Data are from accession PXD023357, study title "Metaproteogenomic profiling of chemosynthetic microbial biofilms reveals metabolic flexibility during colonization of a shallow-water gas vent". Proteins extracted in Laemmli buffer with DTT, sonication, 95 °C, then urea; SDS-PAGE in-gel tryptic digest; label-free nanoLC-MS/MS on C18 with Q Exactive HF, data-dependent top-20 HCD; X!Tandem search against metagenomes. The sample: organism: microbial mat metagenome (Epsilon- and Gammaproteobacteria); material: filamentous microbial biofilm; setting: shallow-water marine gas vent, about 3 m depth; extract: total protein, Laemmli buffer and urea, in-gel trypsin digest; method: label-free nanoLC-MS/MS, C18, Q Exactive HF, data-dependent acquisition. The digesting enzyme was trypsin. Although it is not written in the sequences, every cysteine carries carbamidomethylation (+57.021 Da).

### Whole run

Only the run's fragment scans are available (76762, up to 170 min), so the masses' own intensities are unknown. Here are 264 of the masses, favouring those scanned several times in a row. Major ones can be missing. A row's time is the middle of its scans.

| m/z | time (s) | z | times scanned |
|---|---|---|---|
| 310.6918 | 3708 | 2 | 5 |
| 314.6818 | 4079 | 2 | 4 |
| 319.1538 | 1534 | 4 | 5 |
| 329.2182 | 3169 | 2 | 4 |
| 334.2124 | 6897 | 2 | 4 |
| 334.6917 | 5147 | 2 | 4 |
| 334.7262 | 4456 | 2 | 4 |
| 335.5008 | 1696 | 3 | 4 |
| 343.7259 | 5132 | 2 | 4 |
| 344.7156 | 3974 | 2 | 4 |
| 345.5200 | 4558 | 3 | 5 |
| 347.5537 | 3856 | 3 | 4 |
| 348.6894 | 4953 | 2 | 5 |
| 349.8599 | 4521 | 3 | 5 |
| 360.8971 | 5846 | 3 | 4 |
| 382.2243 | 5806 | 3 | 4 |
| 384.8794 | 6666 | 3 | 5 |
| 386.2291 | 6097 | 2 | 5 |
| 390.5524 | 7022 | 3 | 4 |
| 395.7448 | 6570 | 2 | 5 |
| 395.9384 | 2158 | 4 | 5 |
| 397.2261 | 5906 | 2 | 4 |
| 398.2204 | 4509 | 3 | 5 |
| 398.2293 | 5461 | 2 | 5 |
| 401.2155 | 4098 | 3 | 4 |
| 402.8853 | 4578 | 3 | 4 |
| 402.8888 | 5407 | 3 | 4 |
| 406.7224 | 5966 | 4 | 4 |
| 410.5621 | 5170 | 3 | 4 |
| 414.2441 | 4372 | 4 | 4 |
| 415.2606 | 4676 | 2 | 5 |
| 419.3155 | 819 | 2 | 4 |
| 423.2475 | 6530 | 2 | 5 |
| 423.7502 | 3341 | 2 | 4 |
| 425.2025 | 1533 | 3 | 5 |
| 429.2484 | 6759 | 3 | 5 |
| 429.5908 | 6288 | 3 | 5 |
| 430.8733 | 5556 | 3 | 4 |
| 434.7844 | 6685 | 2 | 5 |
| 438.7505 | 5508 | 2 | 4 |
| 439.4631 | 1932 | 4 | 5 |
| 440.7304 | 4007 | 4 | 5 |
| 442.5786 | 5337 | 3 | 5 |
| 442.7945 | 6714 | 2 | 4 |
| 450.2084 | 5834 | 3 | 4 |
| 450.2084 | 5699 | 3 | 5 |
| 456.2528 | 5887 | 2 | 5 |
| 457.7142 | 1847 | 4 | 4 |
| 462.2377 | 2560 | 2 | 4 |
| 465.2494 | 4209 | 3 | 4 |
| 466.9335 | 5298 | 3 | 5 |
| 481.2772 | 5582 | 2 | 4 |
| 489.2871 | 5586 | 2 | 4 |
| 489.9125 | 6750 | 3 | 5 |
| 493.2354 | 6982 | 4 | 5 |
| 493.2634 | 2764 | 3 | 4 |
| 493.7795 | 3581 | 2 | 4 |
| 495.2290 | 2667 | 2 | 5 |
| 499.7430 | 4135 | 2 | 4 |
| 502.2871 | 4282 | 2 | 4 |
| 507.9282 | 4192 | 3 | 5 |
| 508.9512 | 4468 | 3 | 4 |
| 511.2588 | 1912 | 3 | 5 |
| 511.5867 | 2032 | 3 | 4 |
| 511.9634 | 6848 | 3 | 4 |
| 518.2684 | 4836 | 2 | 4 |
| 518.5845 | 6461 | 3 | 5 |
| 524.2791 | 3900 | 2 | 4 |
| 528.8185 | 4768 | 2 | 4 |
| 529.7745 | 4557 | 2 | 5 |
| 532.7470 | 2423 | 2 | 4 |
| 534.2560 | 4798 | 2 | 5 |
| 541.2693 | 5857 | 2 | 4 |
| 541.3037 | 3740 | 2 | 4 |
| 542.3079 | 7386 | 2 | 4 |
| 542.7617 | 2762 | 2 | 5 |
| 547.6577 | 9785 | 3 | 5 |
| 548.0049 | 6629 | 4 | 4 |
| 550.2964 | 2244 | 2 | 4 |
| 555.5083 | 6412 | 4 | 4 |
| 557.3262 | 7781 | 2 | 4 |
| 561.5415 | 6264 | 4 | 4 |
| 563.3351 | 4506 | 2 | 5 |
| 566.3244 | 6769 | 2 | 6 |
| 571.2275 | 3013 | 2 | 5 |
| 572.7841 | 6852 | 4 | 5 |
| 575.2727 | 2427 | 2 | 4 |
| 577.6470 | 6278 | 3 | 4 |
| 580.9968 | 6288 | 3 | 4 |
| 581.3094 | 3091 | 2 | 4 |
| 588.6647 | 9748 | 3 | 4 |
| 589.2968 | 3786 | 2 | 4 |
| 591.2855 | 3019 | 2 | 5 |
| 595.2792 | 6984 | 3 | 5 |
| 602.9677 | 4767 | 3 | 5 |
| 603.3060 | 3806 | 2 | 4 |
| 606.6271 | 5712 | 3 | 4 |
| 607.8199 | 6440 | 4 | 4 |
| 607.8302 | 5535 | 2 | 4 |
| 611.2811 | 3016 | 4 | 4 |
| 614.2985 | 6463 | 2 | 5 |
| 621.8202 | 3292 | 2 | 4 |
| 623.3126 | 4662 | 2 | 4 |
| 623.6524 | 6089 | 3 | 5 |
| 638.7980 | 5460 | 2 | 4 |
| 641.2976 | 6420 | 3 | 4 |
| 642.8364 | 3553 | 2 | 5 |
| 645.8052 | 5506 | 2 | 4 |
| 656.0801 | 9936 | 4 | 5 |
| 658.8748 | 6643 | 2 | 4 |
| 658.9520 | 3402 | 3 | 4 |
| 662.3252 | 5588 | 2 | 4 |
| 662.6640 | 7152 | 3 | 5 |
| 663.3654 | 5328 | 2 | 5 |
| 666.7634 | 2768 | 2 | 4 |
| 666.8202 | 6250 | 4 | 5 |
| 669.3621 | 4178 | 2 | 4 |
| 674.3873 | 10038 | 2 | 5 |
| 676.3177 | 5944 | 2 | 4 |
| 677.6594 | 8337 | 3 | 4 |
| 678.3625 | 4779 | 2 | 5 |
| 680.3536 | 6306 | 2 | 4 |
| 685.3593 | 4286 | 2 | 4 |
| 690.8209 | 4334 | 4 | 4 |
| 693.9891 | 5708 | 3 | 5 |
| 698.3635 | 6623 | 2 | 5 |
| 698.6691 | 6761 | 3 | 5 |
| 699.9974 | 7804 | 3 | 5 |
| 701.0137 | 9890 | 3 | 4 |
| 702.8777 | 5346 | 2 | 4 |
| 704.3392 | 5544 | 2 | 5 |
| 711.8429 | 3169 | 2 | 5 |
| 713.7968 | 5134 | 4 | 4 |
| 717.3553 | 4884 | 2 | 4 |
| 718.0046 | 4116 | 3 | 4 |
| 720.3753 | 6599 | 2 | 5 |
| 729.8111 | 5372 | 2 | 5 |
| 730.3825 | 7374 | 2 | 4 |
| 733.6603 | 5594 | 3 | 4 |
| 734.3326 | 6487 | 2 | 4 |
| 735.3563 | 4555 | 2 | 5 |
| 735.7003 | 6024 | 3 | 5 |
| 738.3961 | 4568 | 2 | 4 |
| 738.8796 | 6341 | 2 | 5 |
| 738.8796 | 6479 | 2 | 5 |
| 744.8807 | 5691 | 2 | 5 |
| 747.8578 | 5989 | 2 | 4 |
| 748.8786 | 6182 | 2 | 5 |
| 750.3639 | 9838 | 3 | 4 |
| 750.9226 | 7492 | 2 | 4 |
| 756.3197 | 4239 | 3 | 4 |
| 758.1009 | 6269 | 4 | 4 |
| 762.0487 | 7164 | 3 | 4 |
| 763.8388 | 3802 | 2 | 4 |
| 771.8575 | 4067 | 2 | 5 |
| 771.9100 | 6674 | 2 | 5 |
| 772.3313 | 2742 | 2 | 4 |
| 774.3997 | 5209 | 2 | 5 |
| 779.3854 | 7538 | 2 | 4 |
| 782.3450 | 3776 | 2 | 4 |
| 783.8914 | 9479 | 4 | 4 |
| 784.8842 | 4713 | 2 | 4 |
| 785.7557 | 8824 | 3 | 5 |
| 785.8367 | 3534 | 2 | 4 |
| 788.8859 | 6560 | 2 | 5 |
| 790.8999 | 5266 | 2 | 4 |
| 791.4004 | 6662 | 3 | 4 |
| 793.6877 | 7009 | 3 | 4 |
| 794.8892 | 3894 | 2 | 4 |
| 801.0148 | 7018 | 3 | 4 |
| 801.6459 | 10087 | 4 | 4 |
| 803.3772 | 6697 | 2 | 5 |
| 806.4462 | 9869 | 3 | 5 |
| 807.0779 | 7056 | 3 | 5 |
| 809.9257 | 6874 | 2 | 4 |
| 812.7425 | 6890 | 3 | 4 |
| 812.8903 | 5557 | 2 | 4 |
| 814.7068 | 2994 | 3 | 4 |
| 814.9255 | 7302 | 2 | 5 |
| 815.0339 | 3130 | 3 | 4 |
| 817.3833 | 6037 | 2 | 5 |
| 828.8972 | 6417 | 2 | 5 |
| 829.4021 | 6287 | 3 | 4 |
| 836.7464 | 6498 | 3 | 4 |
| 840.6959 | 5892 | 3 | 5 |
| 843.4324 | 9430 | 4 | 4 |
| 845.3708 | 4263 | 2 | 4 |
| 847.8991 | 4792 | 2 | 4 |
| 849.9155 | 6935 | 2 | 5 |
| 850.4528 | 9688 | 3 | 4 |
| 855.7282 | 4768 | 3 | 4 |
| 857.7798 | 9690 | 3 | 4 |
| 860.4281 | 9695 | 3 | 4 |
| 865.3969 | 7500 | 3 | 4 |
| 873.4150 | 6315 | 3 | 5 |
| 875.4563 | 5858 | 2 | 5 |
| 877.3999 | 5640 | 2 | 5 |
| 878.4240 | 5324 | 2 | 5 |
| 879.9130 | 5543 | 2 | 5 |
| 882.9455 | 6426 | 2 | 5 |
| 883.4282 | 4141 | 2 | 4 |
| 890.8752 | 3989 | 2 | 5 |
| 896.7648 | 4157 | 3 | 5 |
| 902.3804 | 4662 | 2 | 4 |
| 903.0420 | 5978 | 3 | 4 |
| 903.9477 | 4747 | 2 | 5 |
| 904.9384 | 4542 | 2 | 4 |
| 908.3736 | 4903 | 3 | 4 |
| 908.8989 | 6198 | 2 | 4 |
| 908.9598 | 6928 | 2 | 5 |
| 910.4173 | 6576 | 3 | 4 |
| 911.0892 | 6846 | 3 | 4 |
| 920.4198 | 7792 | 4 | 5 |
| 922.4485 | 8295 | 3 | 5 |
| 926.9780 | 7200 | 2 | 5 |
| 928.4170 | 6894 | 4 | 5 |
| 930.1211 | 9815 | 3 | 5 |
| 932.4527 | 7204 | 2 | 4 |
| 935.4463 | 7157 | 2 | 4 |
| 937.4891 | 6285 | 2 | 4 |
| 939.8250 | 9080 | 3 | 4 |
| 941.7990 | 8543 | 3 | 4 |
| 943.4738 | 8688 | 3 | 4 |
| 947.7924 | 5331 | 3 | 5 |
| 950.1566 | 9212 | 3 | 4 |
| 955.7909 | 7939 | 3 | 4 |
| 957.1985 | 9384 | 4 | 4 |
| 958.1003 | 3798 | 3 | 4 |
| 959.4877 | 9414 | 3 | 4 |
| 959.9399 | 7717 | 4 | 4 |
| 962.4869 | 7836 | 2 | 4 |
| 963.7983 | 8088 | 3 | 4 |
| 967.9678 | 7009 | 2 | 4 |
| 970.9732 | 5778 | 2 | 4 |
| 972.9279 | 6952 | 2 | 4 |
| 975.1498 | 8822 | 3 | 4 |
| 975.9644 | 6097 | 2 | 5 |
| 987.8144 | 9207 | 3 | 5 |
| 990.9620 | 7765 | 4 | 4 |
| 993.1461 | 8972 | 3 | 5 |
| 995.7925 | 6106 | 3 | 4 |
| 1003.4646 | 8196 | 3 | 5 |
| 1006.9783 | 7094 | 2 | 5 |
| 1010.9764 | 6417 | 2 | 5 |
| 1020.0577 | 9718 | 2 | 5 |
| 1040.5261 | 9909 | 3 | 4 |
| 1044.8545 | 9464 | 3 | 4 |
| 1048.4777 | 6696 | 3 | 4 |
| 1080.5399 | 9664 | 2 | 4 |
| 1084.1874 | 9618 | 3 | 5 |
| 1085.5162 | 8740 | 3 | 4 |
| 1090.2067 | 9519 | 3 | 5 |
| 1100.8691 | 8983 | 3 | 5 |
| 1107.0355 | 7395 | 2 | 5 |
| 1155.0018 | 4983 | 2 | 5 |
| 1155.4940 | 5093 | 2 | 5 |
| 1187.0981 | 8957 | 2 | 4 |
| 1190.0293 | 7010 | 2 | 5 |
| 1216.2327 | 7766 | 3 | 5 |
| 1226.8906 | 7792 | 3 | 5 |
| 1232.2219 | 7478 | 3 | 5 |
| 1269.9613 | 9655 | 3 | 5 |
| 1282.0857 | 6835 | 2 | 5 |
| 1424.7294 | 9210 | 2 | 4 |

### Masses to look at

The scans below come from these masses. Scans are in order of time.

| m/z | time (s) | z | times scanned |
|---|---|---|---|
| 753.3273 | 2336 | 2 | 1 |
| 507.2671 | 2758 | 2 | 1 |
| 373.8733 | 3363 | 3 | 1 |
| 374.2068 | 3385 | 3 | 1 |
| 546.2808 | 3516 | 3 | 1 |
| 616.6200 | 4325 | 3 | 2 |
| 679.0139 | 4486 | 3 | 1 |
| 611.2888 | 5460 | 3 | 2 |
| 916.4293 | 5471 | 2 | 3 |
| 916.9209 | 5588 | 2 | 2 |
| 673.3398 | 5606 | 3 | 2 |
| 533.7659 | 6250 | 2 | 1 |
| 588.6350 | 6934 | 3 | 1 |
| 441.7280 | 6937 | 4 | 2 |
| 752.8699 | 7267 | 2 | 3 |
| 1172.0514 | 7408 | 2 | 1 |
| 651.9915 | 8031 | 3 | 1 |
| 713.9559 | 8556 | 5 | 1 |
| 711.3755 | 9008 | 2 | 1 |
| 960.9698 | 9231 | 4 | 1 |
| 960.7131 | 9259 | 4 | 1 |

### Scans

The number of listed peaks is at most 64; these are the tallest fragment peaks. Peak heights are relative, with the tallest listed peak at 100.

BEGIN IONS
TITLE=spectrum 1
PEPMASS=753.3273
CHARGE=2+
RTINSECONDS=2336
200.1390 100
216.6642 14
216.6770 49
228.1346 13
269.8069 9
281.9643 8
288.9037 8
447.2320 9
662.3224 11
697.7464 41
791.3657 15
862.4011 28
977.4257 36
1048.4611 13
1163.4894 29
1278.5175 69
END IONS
Proposed sequence: NIDDADAENTGNTR
Estimated confidence: 99%
Peak annotations:
200.1390  a2
1278.5175  y12
977.4257  y9
1163.4894  y11
862.4011  y8
791.3657  y7
228.1346  b2
1048.4611  y10
662.3224  y6
447.2320  y4

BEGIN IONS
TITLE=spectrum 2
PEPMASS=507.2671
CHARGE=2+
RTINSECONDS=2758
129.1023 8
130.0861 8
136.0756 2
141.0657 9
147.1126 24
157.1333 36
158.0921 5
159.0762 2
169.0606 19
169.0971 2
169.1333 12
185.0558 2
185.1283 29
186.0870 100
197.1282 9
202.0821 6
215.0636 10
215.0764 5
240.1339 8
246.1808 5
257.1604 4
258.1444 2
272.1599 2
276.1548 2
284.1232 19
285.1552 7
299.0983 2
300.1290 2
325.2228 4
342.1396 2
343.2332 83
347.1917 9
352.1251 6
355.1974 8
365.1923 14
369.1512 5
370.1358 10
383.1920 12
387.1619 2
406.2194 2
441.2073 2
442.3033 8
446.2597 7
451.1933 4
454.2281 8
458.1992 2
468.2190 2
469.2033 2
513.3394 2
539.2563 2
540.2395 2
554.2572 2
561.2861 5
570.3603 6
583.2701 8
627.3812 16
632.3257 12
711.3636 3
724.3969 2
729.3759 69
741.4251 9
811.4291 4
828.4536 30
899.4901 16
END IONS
Proposed sequence: ANVPADVAEK
Estimated confidence: 99%
Peak annotations:
186.0870  b2
729.3759  y7
147.1126  y1
169.0606  b2-NH3
284.1232  internal-PAD
365.1923  y7^2
632.3257  y6
383.1920  internal-VPAD
169.1333  internal-VP-CO
347.1917  y3
197.1282  internal-VP
129.1023  y1-H2O
454.2281  internal-PADVA
583.2701  internal-PADVAE
130.0861  y1-NH3
285.1552  b3
446.2597  y4
561.2861  y5
158.0921  a2
257.1604  a3
711.3636  y7-H2O
258.1444  y2-H2O
169.0971  internal-PA
276.1548  y2
Further peaks fit a co-eluting peptide: IASNGGAVPVK/2 at m/z 506.79, with b2 185.1283, y2 246.1808, b3 272.1599, y3 343.2332, y4 442.3033, y5 513.3394, y6 570.3603, y7 627.3812, y8 741.4251, y9 828.4536, y10 899.4901

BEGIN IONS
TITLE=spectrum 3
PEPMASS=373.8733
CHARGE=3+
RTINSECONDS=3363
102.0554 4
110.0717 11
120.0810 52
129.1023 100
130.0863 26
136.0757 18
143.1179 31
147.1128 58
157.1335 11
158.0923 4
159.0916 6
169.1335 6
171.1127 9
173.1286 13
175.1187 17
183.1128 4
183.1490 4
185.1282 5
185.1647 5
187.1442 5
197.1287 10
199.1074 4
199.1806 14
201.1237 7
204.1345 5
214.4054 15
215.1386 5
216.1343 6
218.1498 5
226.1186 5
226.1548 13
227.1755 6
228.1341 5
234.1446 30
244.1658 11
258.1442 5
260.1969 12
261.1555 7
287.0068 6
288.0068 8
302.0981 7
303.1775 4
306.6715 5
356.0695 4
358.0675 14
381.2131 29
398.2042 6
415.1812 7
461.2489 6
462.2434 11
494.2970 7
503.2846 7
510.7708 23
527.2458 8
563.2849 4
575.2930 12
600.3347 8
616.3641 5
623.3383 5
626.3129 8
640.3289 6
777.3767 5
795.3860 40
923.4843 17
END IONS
Proposed sequence: VPKGDEIFSK
Estimated confidence: 99%
Peak annotations:
129.1023  y1-H2O
147.1128  y1
120.0810  imm. F
795.3860  y7
234.1446  y2
381.2131  y3
130.0863  y1-NH3
510.7708  y9^2
923.4843  y8
226.1548  internal-PK
462.2434  y8^2
197.1287  b2
527.2458  internal-PKGDE
626.3129  b6
302.0981  internal-GDE
494.2970  y4
415.1812  internal-GDEI
640.3289  internal-PKGDEI
169.1335  a2
216.1343  y2-H2O
398.2042  internal-PKGD
623.3383  y5
777.3767  y7-H2O
183.1128  b4-NH3^2
102.0554  imm. E

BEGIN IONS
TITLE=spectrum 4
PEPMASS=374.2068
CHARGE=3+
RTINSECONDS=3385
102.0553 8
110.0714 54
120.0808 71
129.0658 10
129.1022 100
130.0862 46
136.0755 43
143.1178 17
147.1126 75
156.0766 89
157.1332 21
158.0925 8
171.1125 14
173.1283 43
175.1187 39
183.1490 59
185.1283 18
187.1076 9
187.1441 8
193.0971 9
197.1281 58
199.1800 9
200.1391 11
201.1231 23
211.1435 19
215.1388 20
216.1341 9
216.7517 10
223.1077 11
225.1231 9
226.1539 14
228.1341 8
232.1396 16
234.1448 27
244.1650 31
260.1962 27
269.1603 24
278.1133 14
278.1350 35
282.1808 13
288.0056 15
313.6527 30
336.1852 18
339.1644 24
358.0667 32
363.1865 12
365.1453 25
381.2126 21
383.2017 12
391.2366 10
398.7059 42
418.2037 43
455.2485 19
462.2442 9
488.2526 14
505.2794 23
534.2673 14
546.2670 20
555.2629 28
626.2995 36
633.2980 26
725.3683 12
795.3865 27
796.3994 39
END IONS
Proposed sequence: VPKGDEIFSK isolated at M+1
Estimated confidence: 99%
Peak annotations:
129.1022  y1-H2O
147.1126  y1
120.0808  imm. F
197.1281  b2
130.0862  y1-NH3
234.1448  y2
795.3865  y7
381.2126  y3
216.1341  y2-H2O
462.2442  y8^2
102.0553  imm. E

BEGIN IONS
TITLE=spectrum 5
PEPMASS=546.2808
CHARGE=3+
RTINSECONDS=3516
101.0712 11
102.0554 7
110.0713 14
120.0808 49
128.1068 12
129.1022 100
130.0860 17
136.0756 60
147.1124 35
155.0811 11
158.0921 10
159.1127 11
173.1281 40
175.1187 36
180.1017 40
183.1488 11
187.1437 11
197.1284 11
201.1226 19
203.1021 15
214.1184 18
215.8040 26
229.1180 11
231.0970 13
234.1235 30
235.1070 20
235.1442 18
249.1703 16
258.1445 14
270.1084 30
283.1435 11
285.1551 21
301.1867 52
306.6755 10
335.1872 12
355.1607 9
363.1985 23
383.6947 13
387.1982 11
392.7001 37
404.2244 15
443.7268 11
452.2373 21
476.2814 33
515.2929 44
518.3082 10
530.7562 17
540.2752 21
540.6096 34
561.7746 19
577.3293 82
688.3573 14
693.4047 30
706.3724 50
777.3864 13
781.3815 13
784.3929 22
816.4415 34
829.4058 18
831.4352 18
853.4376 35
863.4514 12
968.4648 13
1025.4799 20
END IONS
Proposed sequence: RETKPGDFETLTSR
Estimated confidence: 99%
Peak annotations:
577.3293  y5
706.3724  y6
120.0808  imm. F
515.2929  b4
392.7001  b7^2
175.1187  y1
853.4376  y7
540.6096  precursor-NH3^3
476.2814  y4
270.1084  internal-PGD
363.1985  y3
784.3929  b7
540.2752  precursor-H2O^3
1025.4799  y9
561.7746  y10^2
530.7562  b9^2
968.4648  y8
383.6947  b7-H2O^2
335.1872  b6^2
387.1982  b3
158.0921  y1-NH3
306.6755  b5^2
102.0554  imm. E

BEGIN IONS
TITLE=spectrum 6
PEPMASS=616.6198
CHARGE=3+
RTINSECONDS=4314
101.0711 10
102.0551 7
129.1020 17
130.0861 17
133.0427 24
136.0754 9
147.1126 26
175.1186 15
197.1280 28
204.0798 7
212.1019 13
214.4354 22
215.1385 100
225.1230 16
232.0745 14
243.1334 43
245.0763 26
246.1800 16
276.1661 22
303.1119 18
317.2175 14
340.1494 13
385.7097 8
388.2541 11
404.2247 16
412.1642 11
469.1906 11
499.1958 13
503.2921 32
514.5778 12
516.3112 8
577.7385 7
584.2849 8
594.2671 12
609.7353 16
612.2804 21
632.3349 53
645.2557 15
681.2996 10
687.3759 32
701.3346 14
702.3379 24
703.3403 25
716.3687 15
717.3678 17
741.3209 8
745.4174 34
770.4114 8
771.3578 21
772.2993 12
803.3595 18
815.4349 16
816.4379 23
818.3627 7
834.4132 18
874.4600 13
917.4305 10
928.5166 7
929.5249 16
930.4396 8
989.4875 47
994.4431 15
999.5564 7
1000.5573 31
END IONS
Proposed sequence: IEPPGCSLCM(ox)GNQAAVK
Estimated confidence: 99%
Peak annotations:
215.1385  a2
243.1334  b2
687.3759  y7
147.1126  y1
133.0427  imm. C(cam)
771.3578  y15-CH4SO^2
612.2804  internal-PPGCSL
803.3595  y15^2
834.4132  y8
130.0861  y1-NH3
129.1020  y1-H2O
225.1230  b2-H2O
246.1800  y2
994.4431  y9
317.2175  y3
499.1958  internal-PPGCS
388.2541  y4
412.1642  internal-PPGC
101.0711  imm. Q
770.4114  y8-CH4SO
741.3209  b7
516.3112  y5
930.4396  y9-CH4SO
102.0551  imm. E
Further peaks fit a co-eluting peptide: ACALVNQELGR/2 at m/z 615.82, with y1 175.1186, b2 232.0745, b3 303.1119, y6 716.3687, y7 815.4349, y8 928.5166, y9 999.5564

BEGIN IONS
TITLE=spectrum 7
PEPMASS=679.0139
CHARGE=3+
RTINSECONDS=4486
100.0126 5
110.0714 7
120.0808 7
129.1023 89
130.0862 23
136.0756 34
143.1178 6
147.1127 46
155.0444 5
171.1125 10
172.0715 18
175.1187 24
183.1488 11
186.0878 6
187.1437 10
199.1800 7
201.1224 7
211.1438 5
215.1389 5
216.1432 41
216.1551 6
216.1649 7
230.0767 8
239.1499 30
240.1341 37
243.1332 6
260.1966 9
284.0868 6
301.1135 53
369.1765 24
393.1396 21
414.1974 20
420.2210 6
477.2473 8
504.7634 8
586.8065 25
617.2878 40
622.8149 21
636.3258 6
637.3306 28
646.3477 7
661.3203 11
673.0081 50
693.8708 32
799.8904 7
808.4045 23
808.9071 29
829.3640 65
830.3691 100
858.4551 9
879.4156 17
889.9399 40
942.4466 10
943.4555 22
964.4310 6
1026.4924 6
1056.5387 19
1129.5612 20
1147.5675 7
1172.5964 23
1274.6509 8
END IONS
Proposed sequence: QKYNDITPALREECGIK
Estimated confidence: 99%
Peak annotations:
129.1023  y1-H2O
673.0081  precursor-H2O^3
147.1127  y1
889.9399  y15^2
240.1341  b2-NH3
136.0756  imm. Y
693.8708  y12^2
239.1499  b2-H2O
808.9071  y14^2+i
637.3306  y11^2
586.8065  y10^2
130.0862  y1-NH3
808.4045  y14^2
1172.5964  y10
943.4555  b8-NH3
393.1396  internal-YND
879.4156  b15-H2O^2
260.1966  y2
477.2473  y4
120.0808  b2-H2O^2
799.8904  y14-NH3^2
636.3258  y16^3
420.2210  b3

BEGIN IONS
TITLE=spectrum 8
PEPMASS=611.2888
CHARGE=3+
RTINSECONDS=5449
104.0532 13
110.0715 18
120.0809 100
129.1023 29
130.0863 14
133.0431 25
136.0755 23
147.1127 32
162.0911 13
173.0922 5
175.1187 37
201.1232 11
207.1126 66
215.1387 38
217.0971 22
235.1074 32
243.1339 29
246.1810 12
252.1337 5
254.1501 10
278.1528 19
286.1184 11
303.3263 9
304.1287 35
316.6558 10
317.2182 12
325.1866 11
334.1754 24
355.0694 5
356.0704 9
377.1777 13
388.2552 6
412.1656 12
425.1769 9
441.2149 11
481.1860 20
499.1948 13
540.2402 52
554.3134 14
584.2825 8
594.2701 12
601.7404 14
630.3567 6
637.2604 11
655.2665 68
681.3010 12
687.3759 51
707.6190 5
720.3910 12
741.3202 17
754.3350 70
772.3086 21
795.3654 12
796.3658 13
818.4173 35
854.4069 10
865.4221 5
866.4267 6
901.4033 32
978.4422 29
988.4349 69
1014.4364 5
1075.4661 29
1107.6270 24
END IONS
Relative to scan 6, the neutral mass is about 15.99 Da lighter. Recurring here: scan 6's b2, b7, y1, y2, y3, y4 and y7. Shifted by that mass, divided by the ion's charge: that scan's y8 to 818.4173, y9 to 978.4422, y15^2 to 795.3654.
Proposed sequence: IEPPGCSLCMGNQAAVK
Estimated confidence: 99%
Peak annotations:
687.3759  y7
215.1387  a2
818.4173  y8
147.1127  y1
243.1339  b2
978.4422  y9
129.1023  y1-H2O
133.0431  imm. C(cam)
741.3202  b7
130.0863  y1-NH3
499.1948  internal-PPGCS
104.0532  imm. M
795.3654  y15^2
412.1656  internal-PPGC
246.1810  y2
317.2182  y3
854.4069  b8
630.3567  y6
388.2552  y4
1014.4364  b9
252.1337  internal-PPG

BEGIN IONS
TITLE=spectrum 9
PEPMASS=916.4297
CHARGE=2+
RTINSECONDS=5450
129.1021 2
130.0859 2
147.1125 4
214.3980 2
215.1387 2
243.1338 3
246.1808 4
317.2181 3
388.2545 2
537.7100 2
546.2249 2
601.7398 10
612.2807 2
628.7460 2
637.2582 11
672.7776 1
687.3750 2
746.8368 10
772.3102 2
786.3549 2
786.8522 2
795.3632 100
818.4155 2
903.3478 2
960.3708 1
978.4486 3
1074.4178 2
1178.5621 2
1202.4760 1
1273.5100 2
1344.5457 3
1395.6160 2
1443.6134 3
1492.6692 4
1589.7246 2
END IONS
Same neutral mass as scan 8, in a different charge state and at about the same time. Recurring here: scan 8's y1, y2, y3, y4, y7, y8, y9 and y15^2.
Proposed sequence: IEPPGCSLCMGNQAAVK
Estimated confidence: 99%
Peak annotations:
795.3632  y15^2
746.8368  y14^2
147.1125  y1
246.1808  y2
1492.6692  y14
317.2181  y3
978.4486  y9
243.1338  b2
786.8522  y15-NH3^2
1178.5621  y11
1395.6160  y13
215.1387  a2
388.2545  y4
129.1021  y1-H2O
687.3750  y7
818.4155  y8
786.3549  y15-H2O^2
1589.7246  y15
612.2807  internal-PPGCSL
130.0859  y1-NH3

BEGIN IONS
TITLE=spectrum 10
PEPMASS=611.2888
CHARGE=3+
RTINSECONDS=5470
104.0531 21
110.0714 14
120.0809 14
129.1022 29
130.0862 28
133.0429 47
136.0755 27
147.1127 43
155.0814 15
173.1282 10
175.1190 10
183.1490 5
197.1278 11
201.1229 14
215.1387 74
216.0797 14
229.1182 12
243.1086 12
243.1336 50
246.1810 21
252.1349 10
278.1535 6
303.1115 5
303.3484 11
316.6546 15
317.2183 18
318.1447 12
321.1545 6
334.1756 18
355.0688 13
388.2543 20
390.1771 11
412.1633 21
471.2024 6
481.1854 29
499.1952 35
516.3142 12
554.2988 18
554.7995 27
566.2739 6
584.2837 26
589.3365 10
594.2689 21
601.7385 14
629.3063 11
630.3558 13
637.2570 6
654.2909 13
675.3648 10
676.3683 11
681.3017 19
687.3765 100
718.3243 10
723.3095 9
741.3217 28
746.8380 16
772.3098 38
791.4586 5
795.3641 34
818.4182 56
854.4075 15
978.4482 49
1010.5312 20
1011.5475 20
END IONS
The same precursor as scan 8 and at about the same time. The peaks in common include that scan's y2, y3, y4, y6, y7, y8, y9 and y15^2.
Proposed sequence: IEPPGCSLCMGNQAAVK
Estimated confidence: 99%
Peak annotations:
687.3765  y7
215.1387  a2
818.4182  y8
243.1336  b2
978.4482  y9
133.0429  imm. C(cam)
147.1127  y1
499.1952  internal-PPGCS
795.3641  y15^2
129.1022  y1-H2O
130.0862  y1-NH3
741.3217  b7
104.0531  imm. M
412.1633  internal-PPGC
246.1810  y2
388.2543  y4
317.2183  y3
746.8380  y14^2
854.4075  b8
155.0814  internal-PG
201.1229  internal-SL
654.2909  b6
630.3558  y6
243.1086  internal-NQ
516.3142  y5
173.1282  internal-SL-CO
252.1349  internal-PPG
723.3095  b7-H2O
303.1115  internal-MGN

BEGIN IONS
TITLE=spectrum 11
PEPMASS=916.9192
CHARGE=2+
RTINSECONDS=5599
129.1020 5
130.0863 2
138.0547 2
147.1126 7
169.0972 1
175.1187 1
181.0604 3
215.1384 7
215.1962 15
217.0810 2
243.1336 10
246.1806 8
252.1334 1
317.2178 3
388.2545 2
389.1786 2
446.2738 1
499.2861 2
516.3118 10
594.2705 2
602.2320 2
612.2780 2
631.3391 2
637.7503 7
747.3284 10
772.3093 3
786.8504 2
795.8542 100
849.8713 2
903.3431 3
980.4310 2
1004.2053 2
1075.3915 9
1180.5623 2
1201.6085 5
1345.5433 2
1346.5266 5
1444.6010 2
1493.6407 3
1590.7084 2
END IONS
Relative to scan 9, this peptide measures about 0.98 Da heavier. Shared peaks include that scan's b2, y1, y2, y3 and y4. Moved by the same mass, divided by the ion's charge: scan 9's y14 to 1493.6407, y14^2 to 747.3284, y15 to 1590.7084, y15^2 to 795.8542.
Proposed sequence: IEPPGCSLCMGN(deam)QAAVK
Estimated confidence: 98%
Peak annotations:
795.8542  y15^2
747.3284  y14^2
243.1336  b2
516.3118  y5
246.1806  y2
147.1126  y1
215.1384  a2
129.1020  y1-H2O
1493.6407  y14
317.2178  y3
130.0863  y1-NH3
388.2545  y4
631.3391  y6
612.2780  internal-PPGCSL
1590.7084  y15
786.8504  y15-H2O^2
499.2861  y5-NH3
252.1334  internal-PPG

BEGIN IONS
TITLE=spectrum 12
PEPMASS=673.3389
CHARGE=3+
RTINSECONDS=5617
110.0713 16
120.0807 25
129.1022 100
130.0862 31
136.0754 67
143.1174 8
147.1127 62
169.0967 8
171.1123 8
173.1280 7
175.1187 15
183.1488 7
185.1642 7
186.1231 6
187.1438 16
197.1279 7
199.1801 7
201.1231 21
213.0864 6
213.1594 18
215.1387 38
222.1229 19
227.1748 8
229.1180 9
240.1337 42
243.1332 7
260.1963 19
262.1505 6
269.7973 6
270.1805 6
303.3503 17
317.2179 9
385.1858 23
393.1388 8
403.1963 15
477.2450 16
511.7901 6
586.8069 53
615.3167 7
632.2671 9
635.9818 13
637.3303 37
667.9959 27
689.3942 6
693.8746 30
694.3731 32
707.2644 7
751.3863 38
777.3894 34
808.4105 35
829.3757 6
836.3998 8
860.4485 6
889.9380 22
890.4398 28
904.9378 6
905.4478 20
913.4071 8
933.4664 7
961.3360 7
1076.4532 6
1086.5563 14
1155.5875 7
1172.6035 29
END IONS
Against scan 7, the neutral mass is about 17.03 Da lighter. Shared peaks include that scan's y2, y4, y10, y10^2, y11^2, y12^2, y14^2 and y15^2. Shifted by that mass: scan 7's b3 to 403.1963.
Proposed sequence: (pyro)-QKYNDITPALREECGIK
Estimated confidence: 99%
Peak annotations:
129.1022  y1-H2O
136.0754  imm. Y
147.1127  y1
586.8069  y10^2
240.1337  b2
215.1387  internal-IT
751.3863  y13^2
637.3303  y11^2
808.4105  y14^2
694.3731  y12^2+i
130.0862  y1-NH3
693.8746  y12^2
1172.6035  y10
890.4398  y15^2+i
385.1858  b3-H2O
889.9380  y15^2
201.1231  internal-DI-CO
260.1963  y2
222.1229  b2-H2O
477.2450  y4
187.1438  internal-IT-CO
403.1963  b3
632.2671  b5
317.2179  y3
229.1180  internal-DI
171.1123  internal-GI
393.1388  internal-YND
143.1174  internal-GI-CO
169.0967  internal-PA
1155.5875  y10-NH3
197.1279  internal-IT-H2O
829.3757  b7-NH3

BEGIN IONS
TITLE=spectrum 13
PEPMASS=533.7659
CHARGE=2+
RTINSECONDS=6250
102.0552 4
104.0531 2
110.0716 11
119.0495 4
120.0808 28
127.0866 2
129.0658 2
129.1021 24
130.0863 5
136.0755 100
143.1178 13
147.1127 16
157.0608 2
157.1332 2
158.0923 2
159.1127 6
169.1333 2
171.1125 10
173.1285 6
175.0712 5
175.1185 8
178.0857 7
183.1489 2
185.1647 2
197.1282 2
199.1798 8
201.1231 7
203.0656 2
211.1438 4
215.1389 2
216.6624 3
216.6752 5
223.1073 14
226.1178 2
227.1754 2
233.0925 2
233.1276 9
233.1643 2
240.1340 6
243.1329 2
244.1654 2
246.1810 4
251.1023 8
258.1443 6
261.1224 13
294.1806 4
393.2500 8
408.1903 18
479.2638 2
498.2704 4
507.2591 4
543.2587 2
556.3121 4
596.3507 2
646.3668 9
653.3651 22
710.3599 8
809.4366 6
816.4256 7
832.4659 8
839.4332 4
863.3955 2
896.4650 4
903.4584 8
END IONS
Proposed sequence: YSYPYFVK
Estimated confidence: 99%
Peak annotations:
136.0755  imm. Y
120.0808  imm. F
129.1021  y1-H2O
653.3651  y5
408.1903  internal-PYF
147.1127  y1
223.1073  a2
261.1224  internal-YP
233.1276  internal-YP-CO
393.2500  y3
903.4584  y7
251.1023  b2
816.4256  y6
130.0863  y1-NH3
507.2591  internal-PYFV
246.1810  y2
556.3121  y4
233.0925  b2-H2O

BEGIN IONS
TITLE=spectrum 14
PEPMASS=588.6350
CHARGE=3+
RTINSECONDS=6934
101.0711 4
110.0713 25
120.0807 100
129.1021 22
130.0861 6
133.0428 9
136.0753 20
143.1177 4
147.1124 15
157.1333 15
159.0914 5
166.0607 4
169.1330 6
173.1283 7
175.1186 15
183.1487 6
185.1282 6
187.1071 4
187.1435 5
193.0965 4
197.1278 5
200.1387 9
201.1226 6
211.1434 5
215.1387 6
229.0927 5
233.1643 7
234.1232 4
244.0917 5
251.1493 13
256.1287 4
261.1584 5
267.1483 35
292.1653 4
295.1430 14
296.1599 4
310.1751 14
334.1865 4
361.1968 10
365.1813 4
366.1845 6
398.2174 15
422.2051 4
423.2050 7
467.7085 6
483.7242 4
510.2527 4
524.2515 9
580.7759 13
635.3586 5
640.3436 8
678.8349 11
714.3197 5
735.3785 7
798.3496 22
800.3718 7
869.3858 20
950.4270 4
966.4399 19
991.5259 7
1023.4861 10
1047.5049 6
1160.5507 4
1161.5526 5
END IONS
Proposed sequence: FFLPVHGEYNHIYK
Estimated confidence: 90%
Peak annotations:
120.0807  imm. F
267.1483  a2
110.0713  imm. H
129.1021  y1-H2O
136.0753  imm. Y
147.1124  y1
310.1751  y2
295.1430  b2
251.1493  internal-HI
580.7759  y9^2
678.8349  y11^2
1023.4861  y8
735.3785  y12^2
233.1643  internal-FL-CO
130.0861  y1-NH3
183.1487  internal-LP-CO
169.1330  internal-PV-CO
197.1278  internal-PV
1161.5526  y9+i
261.1584  internal-FL
211.1434  internal-LP
1160.5507  y9
334.1865  internal-PVH
292.1653  y2-H2O

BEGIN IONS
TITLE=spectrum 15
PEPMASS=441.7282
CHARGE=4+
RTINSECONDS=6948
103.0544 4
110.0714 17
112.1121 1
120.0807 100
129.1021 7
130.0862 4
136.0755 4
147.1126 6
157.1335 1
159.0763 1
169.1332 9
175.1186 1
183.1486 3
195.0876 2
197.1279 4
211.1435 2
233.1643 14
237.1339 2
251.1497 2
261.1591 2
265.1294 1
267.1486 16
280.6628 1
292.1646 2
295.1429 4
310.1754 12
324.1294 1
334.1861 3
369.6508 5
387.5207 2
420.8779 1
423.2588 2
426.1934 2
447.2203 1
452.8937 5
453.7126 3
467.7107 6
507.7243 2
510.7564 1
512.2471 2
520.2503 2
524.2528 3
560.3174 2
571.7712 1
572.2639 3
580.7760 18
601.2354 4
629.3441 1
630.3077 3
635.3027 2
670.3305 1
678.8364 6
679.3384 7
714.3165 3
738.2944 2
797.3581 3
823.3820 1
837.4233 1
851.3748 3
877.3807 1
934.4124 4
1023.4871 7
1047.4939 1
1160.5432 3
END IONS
Same neutral mass as scan 14, at another charge and at about the same time. Recurring here: scan 14's b2, y1, y2, y8, y9, y9^2 and y11^2.
Proposed sequence: FFLPVHGEYNHIYK
Estimated confidence: 99%
Peak annotations:
120.0807  imm. F
580.7760  y9^2
110.0714  imm. H
267.1486  a2
233.1643  internal-FL-CO
310.1754  y2
169.1332  internal-PV-CO
1023.4871  y8
129.1021  y1-H2O
679.3384  y11^2+i
147.1126  y1
678.8364  y11^2
452.8937  y11^3
136.0755  imm. Y
130.0862  y1-NH3
295.1429  b2
197.1279  internal-PV
334.1861  internal-PVH
572.2639  y9-NH3^2
630.3077  y10^2
1160.5432  y9
183.1486  internal-LP-CO
237.1339  internal-VH
423.2588  y3
512.2471  y8^2
292.1646  y2-H2O
211.1435  internal-LP
387.5207  y9^3
560.3174  y4
261.1591  internal-FL
195.0876  internal-HG
520.2503  internal-PVHGE
251.1497  internal-HI
571.7712  y9-H2O^2
280.6628  y4^2
324.1294  internal-HGE
837.4233  y6

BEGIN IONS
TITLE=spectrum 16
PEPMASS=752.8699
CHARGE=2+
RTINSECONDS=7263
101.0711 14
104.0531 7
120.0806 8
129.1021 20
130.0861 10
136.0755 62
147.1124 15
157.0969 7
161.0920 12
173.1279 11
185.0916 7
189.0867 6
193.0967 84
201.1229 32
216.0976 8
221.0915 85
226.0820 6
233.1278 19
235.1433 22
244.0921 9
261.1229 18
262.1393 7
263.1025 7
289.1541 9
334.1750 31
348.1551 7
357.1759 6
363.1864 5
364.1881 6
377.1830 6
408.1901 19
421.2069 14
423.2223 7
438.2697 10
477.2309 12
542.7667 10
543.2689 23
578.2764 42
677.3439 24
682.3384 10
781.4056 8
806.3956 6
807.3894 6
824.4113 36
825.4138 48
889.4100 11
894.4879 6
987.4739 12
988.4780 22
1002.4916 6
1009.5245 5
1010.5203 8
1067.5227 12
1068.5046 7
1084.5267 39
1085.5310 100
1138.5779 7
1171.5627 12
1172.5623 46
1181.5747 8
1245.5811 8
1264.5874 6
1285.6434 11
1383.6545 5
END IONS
Proposed sequence: GYLSPYFVTNTDK
Estimated confidence: 50%
Runners-up: GYISPYFVTNTDK (50%)
Leucine and isoleucine cannot be told apart here.
Peak annotations for the leading candidate:
221.0915  b2
193.0967  a2
136.0755  imm. Y
578.2764  y5
1084.5267  y9
824.4113  y7
201.1229  internal-LS
334.1750  b3
677.3439  y6
129.1021  y1-H2O
408.1901  internal-PYF
233.1278  internal-PY-CO
261.1229  internal-PY
147.1124  y1
421.2069  b4
987.4739  y8
1171.5627  y10
477.2309  y4
173.1279  internal-LS-CO
542.7667  y9^2
130.0861  y1-NH3
216.0976  internal-TN
120.0806  imm. F
157.0969  internal-SP-CO
185.0916  internal-SP
262.1393  y2
348.1551  internal-SPY
807.3894  y7-NH3
806.3956  y7-H2O
364.1881  internal-YLS
363.1864  y3

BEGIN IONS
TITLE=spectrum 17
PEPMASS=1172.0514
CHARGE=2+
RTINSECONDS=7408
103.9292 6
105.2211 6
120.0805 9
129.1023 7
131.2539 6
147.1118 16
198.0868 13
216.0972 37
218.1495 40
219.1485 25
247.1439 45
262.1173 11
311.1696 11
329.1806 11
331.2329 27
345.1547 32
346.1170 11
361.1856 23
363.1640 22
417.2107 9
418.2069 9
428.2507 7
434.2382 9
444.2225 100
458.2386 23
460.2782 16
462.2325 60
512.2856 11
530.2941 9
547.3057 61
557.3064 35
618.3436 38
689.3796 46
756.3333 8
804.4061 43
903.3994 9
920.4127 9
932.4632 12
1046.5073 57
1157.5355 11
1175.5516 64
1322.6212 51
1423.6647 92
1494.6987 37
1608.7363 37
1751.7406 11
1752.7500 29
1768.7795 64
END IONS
Proposed sequence: VFNTICNATFENQDAASELAK
Estimated confidence: 99%
Peak annotations:
444.2225  b4-H2O
1423.6647  y13
1175.5516  y11
1768.7795  y16
547.3057  y5
462.2325  b4
1046.5073  y10
1322.6212  y12
689.3796  y7
247.1439  b2
804.4061  y8
218.1495  y2
618.3436  y6
216.0972  internal-NT
1494.6987  y14
1608.7363  y15
557.3064  b5-H2O
345.1547  internal-FNT-H2O
331.2329  y3
219.1485  a2
361.1856  b3
363.1640  internal-FNT
460.2782  y4
147.1118  y1
198.0868  internal-NT-H2O
932.4632  y9
329.1806  internal-NTI
1157.5355  y11-H2O
262.1173  internal-FN
311.1696  internal-NTI-H2O
1751.7406  y16-NH3
346.1170  internal-CNA
434.2382  a4
903.3994  b8-NH3
120.0805  imm. F
129.1023  y1-H2O

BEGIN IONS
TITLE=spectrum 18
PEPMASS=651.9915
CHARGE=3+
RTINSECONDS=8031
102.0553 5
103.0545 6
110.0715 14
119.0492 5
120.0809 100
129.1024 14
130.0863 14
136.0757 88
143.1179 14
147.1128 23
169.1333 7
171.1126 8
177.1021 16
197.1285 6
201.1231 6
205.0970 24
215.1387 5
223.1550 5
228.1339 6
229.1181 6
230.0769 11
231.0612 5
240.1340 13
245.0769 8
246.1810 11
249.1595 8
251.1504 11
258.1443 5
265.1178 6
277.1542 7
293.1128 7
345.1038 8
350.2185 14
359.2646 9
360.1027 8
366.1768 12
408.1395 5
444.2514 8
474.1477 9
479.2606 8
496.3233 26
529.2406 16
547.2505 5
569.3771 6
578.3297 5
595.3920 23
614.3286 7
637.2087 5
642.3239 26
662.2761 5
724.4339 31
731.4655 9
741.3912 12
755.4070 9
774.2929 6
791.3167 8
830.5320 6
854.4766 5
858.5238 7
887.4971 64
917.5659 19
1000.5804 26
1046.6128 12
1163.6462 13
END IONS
Proposed sequence: FGLNDDEYLYEVHIVK
Estimated confidence: 99%
Peak annotations:
120.0809  imm. F
136.0757  imm. Y
887.4971  y7
724.4339  y6
496.3233  y4
1000.5804  y8
205.0970  b2
147.1128  y1
595.3920  y5
529.2406  b5-H2O
177.1021  a2
129.1024  y1-H2O
143.1179  internal-GL-CO
350.2185  internal-VHI
130.0863  y1-NH3
110.0715  imm. H
1163.6462  y9
366.1768  internal-EVH
251.1504  internal-HI
230.0769  internal-ND
246.1810  y2
359.2646  y3
474.1477  internal-NDDE
249.1595  internal-YL-CO
444.2514  y7^2
791.3167  b7
171.1126  internal-GL
245.0769  internal-DE
479.2606  internal-EVHI
345.1038  internal-NDD
360.1027  internal-DDE
277.1542  internal-YL
293.1128  internal-EY
229.1181  internal-EV
228.1339  internal-LN
774.2929  b7-NH3
265.1178  internal-EY-CO
201.1231  internal-EV-CO
102.0553  imm. E
662.2761  b6
408.1395  internal-DEY
223.1550  internal-HI-CO
547.2505  b5
231.0612  internal-DD

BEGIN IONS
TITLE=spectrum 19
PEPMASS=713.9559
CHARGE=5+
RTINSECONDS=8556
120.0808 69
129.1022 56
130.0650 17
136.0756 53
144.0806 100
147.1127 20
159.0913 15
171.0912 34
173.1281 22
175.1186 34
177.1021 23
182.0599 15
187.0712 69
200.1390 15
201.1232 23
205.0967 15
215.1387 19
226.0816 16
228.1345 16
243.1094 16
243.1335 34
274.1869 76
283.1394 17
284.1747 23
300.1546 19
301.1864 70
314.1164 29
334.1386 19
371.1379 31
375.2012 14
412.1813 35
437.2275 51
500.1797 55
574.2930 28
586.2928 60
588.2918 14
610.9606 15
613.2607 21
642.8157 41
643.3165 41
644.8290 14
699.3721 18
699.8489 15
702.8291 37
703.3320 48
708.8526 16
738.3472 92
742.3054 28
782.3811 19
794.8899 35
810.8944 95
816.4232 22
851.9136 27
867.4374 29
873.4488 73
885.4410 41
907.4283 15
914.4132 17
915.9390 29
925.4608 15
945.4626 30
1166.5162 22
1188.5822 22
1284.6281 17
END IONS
Proposed sequence: unknown

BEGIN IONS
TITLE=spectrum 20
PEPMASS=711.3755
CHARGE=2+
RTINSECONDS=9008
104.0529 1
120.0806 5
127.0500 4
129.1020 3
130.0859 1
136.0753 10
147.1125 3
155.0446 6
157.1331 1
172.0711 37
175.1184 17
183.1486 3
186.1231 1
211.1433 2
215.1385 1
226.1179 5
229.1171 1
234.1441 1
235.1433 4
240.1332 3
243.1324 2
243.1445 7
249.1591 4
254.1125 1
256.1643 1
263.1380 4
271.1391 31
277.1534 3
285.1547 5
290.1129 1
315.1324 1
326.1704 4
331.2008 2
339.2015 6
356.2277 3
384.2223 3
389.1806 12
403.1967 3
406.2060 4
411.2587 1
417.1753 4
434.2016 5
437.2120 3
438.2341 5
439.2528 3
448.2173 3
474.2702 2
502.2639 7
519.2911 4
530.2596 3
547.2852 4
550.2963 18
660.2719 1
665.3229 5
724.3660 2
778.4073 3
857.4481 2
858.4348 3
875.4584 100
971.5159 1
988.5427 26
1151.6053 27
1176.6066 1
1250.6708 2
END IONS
Proposed sequence: GNVYLPLDLFDR
Estimated confidence: 99%
Peak annotations:
875.4584  y7
172.0711  b2
271.1391  b3
1151.6053  y9
988.5427  y8
550.2963  y4
175.1184  y1
136.0753  imm. Y
243.1445  a3
155.0446  b2-NH3
665.3229  y5
434.2016  b4
438.2341  y7^2
120.0806  imm. F
417.1753  b4-NH3
235.1433  internal-VY-CO
263.1380  internal-VY
547.2852  b5
326.1704  internal-PLD
406.2060  a4
519.2911  a5
249.1591  internal-YL-CO
778.4073  y6
858.4348  y7-NH3
530.2596  b5-NH3
437.2120  y3
439.2528  internal-LPLD
183.1486  internal-LP-CO
277.1534  internal-YL
211.1433  internal-LP
857.4481  y7-H2O
1250.6708  y10
971.5159  y8-NH3
254.1125  b3-NH3
229.1171  internal-LD

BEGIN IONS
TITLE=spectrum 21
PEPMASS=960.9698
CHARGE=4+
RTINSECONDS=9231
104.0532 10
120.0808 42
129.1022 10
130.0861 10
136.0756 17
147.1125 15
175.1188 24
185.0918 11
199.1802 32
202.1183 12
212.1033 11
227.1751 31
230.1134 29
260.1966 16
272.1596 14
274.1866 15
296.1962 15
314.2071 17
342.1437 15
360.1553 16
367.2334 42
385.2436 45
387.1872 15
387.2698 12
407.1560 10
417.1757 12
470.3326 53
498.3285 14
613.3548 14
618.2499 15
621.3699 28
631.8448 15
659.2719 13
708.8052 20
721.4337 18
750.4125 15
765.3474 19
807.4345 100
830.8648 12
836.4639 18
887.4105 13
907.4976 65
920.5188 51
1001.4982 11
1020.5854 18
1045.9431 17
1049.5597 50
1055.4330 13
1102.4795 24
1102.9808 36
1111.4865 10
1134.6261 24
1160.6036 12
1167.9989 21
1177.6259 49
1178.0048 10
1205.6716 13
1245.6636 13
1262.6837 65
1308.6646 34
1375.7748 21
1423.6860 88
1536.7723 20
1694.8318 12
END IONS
Proposed sequence: QTFGSDGPPASYEDFSHADVIMLIGANIADNHPILK
Estimated confidence: 90%
Peak annotations:
907.4976  y8
1262.6837  y12
470.3326  y4
120.0808  imm. F
1102.9808  b21-NH3^2
1308.6646  y24-NH3^2
230.1134  b2
1102.4795  b21-H2O^2
1134.6261  y10
1167.9989  b22-H2O^2
1375.7748  y13
721.4337  y6
836.4639  y7
1020.5854  y9
1045.9431  b20-H2O^2
136.0756  imm. Y
360.1553  b3-NH3
260.1966  y2
618.2499  b6-H2O
631.8448  y12^2
147.1125  y1
1205.6716  y11
1245.6636  y12-NH3
202.1183  a2
417.1757  b4-NH3
212.1033  b2-H2O
104.0532  imm. M
129.1022  y1-H2O
407.1560  internal-FGSD
1111.4865  b21^2
130.0861  y1-NH3
Further peaks fit a co-eluting peptide: LLSAIDMQEIGESFIVR/2 at m/z 961.01, with y1 175.1188, b2 227.1751, y2 274.1866, b3 314.2071, b4 385.2436, y3 387.2698, b5 498.3285, b6 613.3548, y5 621.3699, y6 750.4125, y7 807.4345, y8 920.5188, b9 1001.4982, y9 1049.5597, y10 1177.6259, y12 1423.6860, y13 1536.7723, y15 1694.8318

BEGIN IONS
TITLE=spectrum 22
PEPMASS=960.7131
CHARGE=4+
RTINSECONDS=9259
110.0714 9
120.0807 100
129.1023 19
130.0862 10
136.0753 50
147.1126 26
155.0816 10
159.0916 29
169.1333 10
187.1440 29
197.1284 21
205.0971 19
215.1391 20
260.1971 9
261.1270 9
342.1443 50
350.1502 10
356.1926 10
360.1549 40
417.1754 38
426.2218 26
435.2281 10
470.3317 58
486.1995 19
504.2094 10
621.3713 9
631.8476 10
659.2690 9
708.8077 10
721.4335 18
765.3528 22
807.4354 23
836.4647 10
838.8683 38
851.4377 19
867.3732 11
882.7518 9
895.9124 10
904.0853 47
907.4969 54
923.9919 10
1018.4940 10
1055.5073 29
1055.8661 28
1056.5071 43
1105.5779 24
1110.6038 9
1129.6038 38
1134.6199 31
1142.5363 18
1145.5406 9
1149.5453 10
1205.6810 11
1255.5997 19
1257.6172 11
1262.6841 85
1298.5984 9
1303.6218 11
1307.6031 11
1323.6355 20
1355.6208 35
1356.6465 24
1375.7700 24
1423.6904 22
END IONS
Compared with scan 21, this peptide measures about 1.03 Da lighter. The peaks in common include that scan's y4, y6, y7, y8, y10, y12, y12^2 and y13.
Proposed sequence: (pyro)-QTFGSDGPPASYEDFSHADVIM(ox)LIGANIADNHPILK
Estimated confidence: 90%
Peak annotations:
120.0807  imm. F
1262.6841  y12
470.3317  y4
907.4969  y8
136.0753  imm. Y
342.1443  b3-H2O
360.1549  b3
1129.6038  y21^2
417.1754  b4
1134.6199  y10
187.1440  y3^2
147.1126  y1
1375.7700  y13
129.1023  y1-H2O
205.0971  internal-FG
486.1995  b5-H2O
721.4335  y6
504.2094  b5
155.0816  internal-GP
356.1926  internal-IGAN
130.0862  y1-NH3
836.4647  y7
631.8476  y12^2
260.1971  y2
110.0714  imm. H
261.1270  internal-IM(ox)

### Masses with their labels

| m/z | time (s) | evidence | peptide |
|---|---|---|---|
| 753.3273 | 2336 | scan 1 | NIDDADAENTGNTR |
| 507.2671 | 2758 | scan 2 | ANVPADVAEK |
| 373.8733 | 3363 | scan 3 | VPKGDEIFSK |
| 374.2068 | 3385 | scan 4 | VPKGDEIFSK isolated at M+1 |
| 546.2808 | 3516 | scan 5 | RETKPGDFETLTSR |
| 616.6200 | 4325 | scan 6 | IEPPGCSLCM(ox)GNQAAVK |
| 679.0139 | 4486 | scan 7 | QKYNDITPALREECGIK |
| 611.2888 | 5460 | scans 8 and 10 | IEPPGCSLCMGNQAAVK |
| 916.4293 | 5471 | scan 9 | IEPPGCSLCMGNQAAVK |
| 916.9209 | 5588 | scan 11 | IEPPGCSLCMGN(deam)QAAVK |
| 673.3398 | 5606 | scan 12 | (pyro)-QKYNDITPALREECGIK |
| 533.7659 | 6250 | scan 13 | YSYPYFVK |
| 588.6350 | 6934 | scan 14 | FFLPVHGEYNHIYK |
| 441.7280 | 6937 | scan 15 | FFLPVHGEYNHIYK |
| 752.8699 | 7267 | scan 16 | GYLSPYFVTNTDK (I or L uncertain) |
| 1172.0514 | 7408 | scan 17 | VFNTICNATFENQDAASELAK |
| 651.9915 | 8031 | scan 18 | FGLNDDEYLYEVHIVK |
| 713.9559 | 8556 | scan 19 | unlabelled |
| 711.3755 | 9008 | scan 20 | GNVYLPLDLFDR |
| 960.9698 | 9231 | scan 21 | QTFGSDGPPASYEDFSHADVIMLIGANIADNHPILK |
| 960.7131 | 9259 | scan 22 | (pyro)-QTFGSDGPPASYEDFSHADVIM(ox)LIGANIADNHPILK |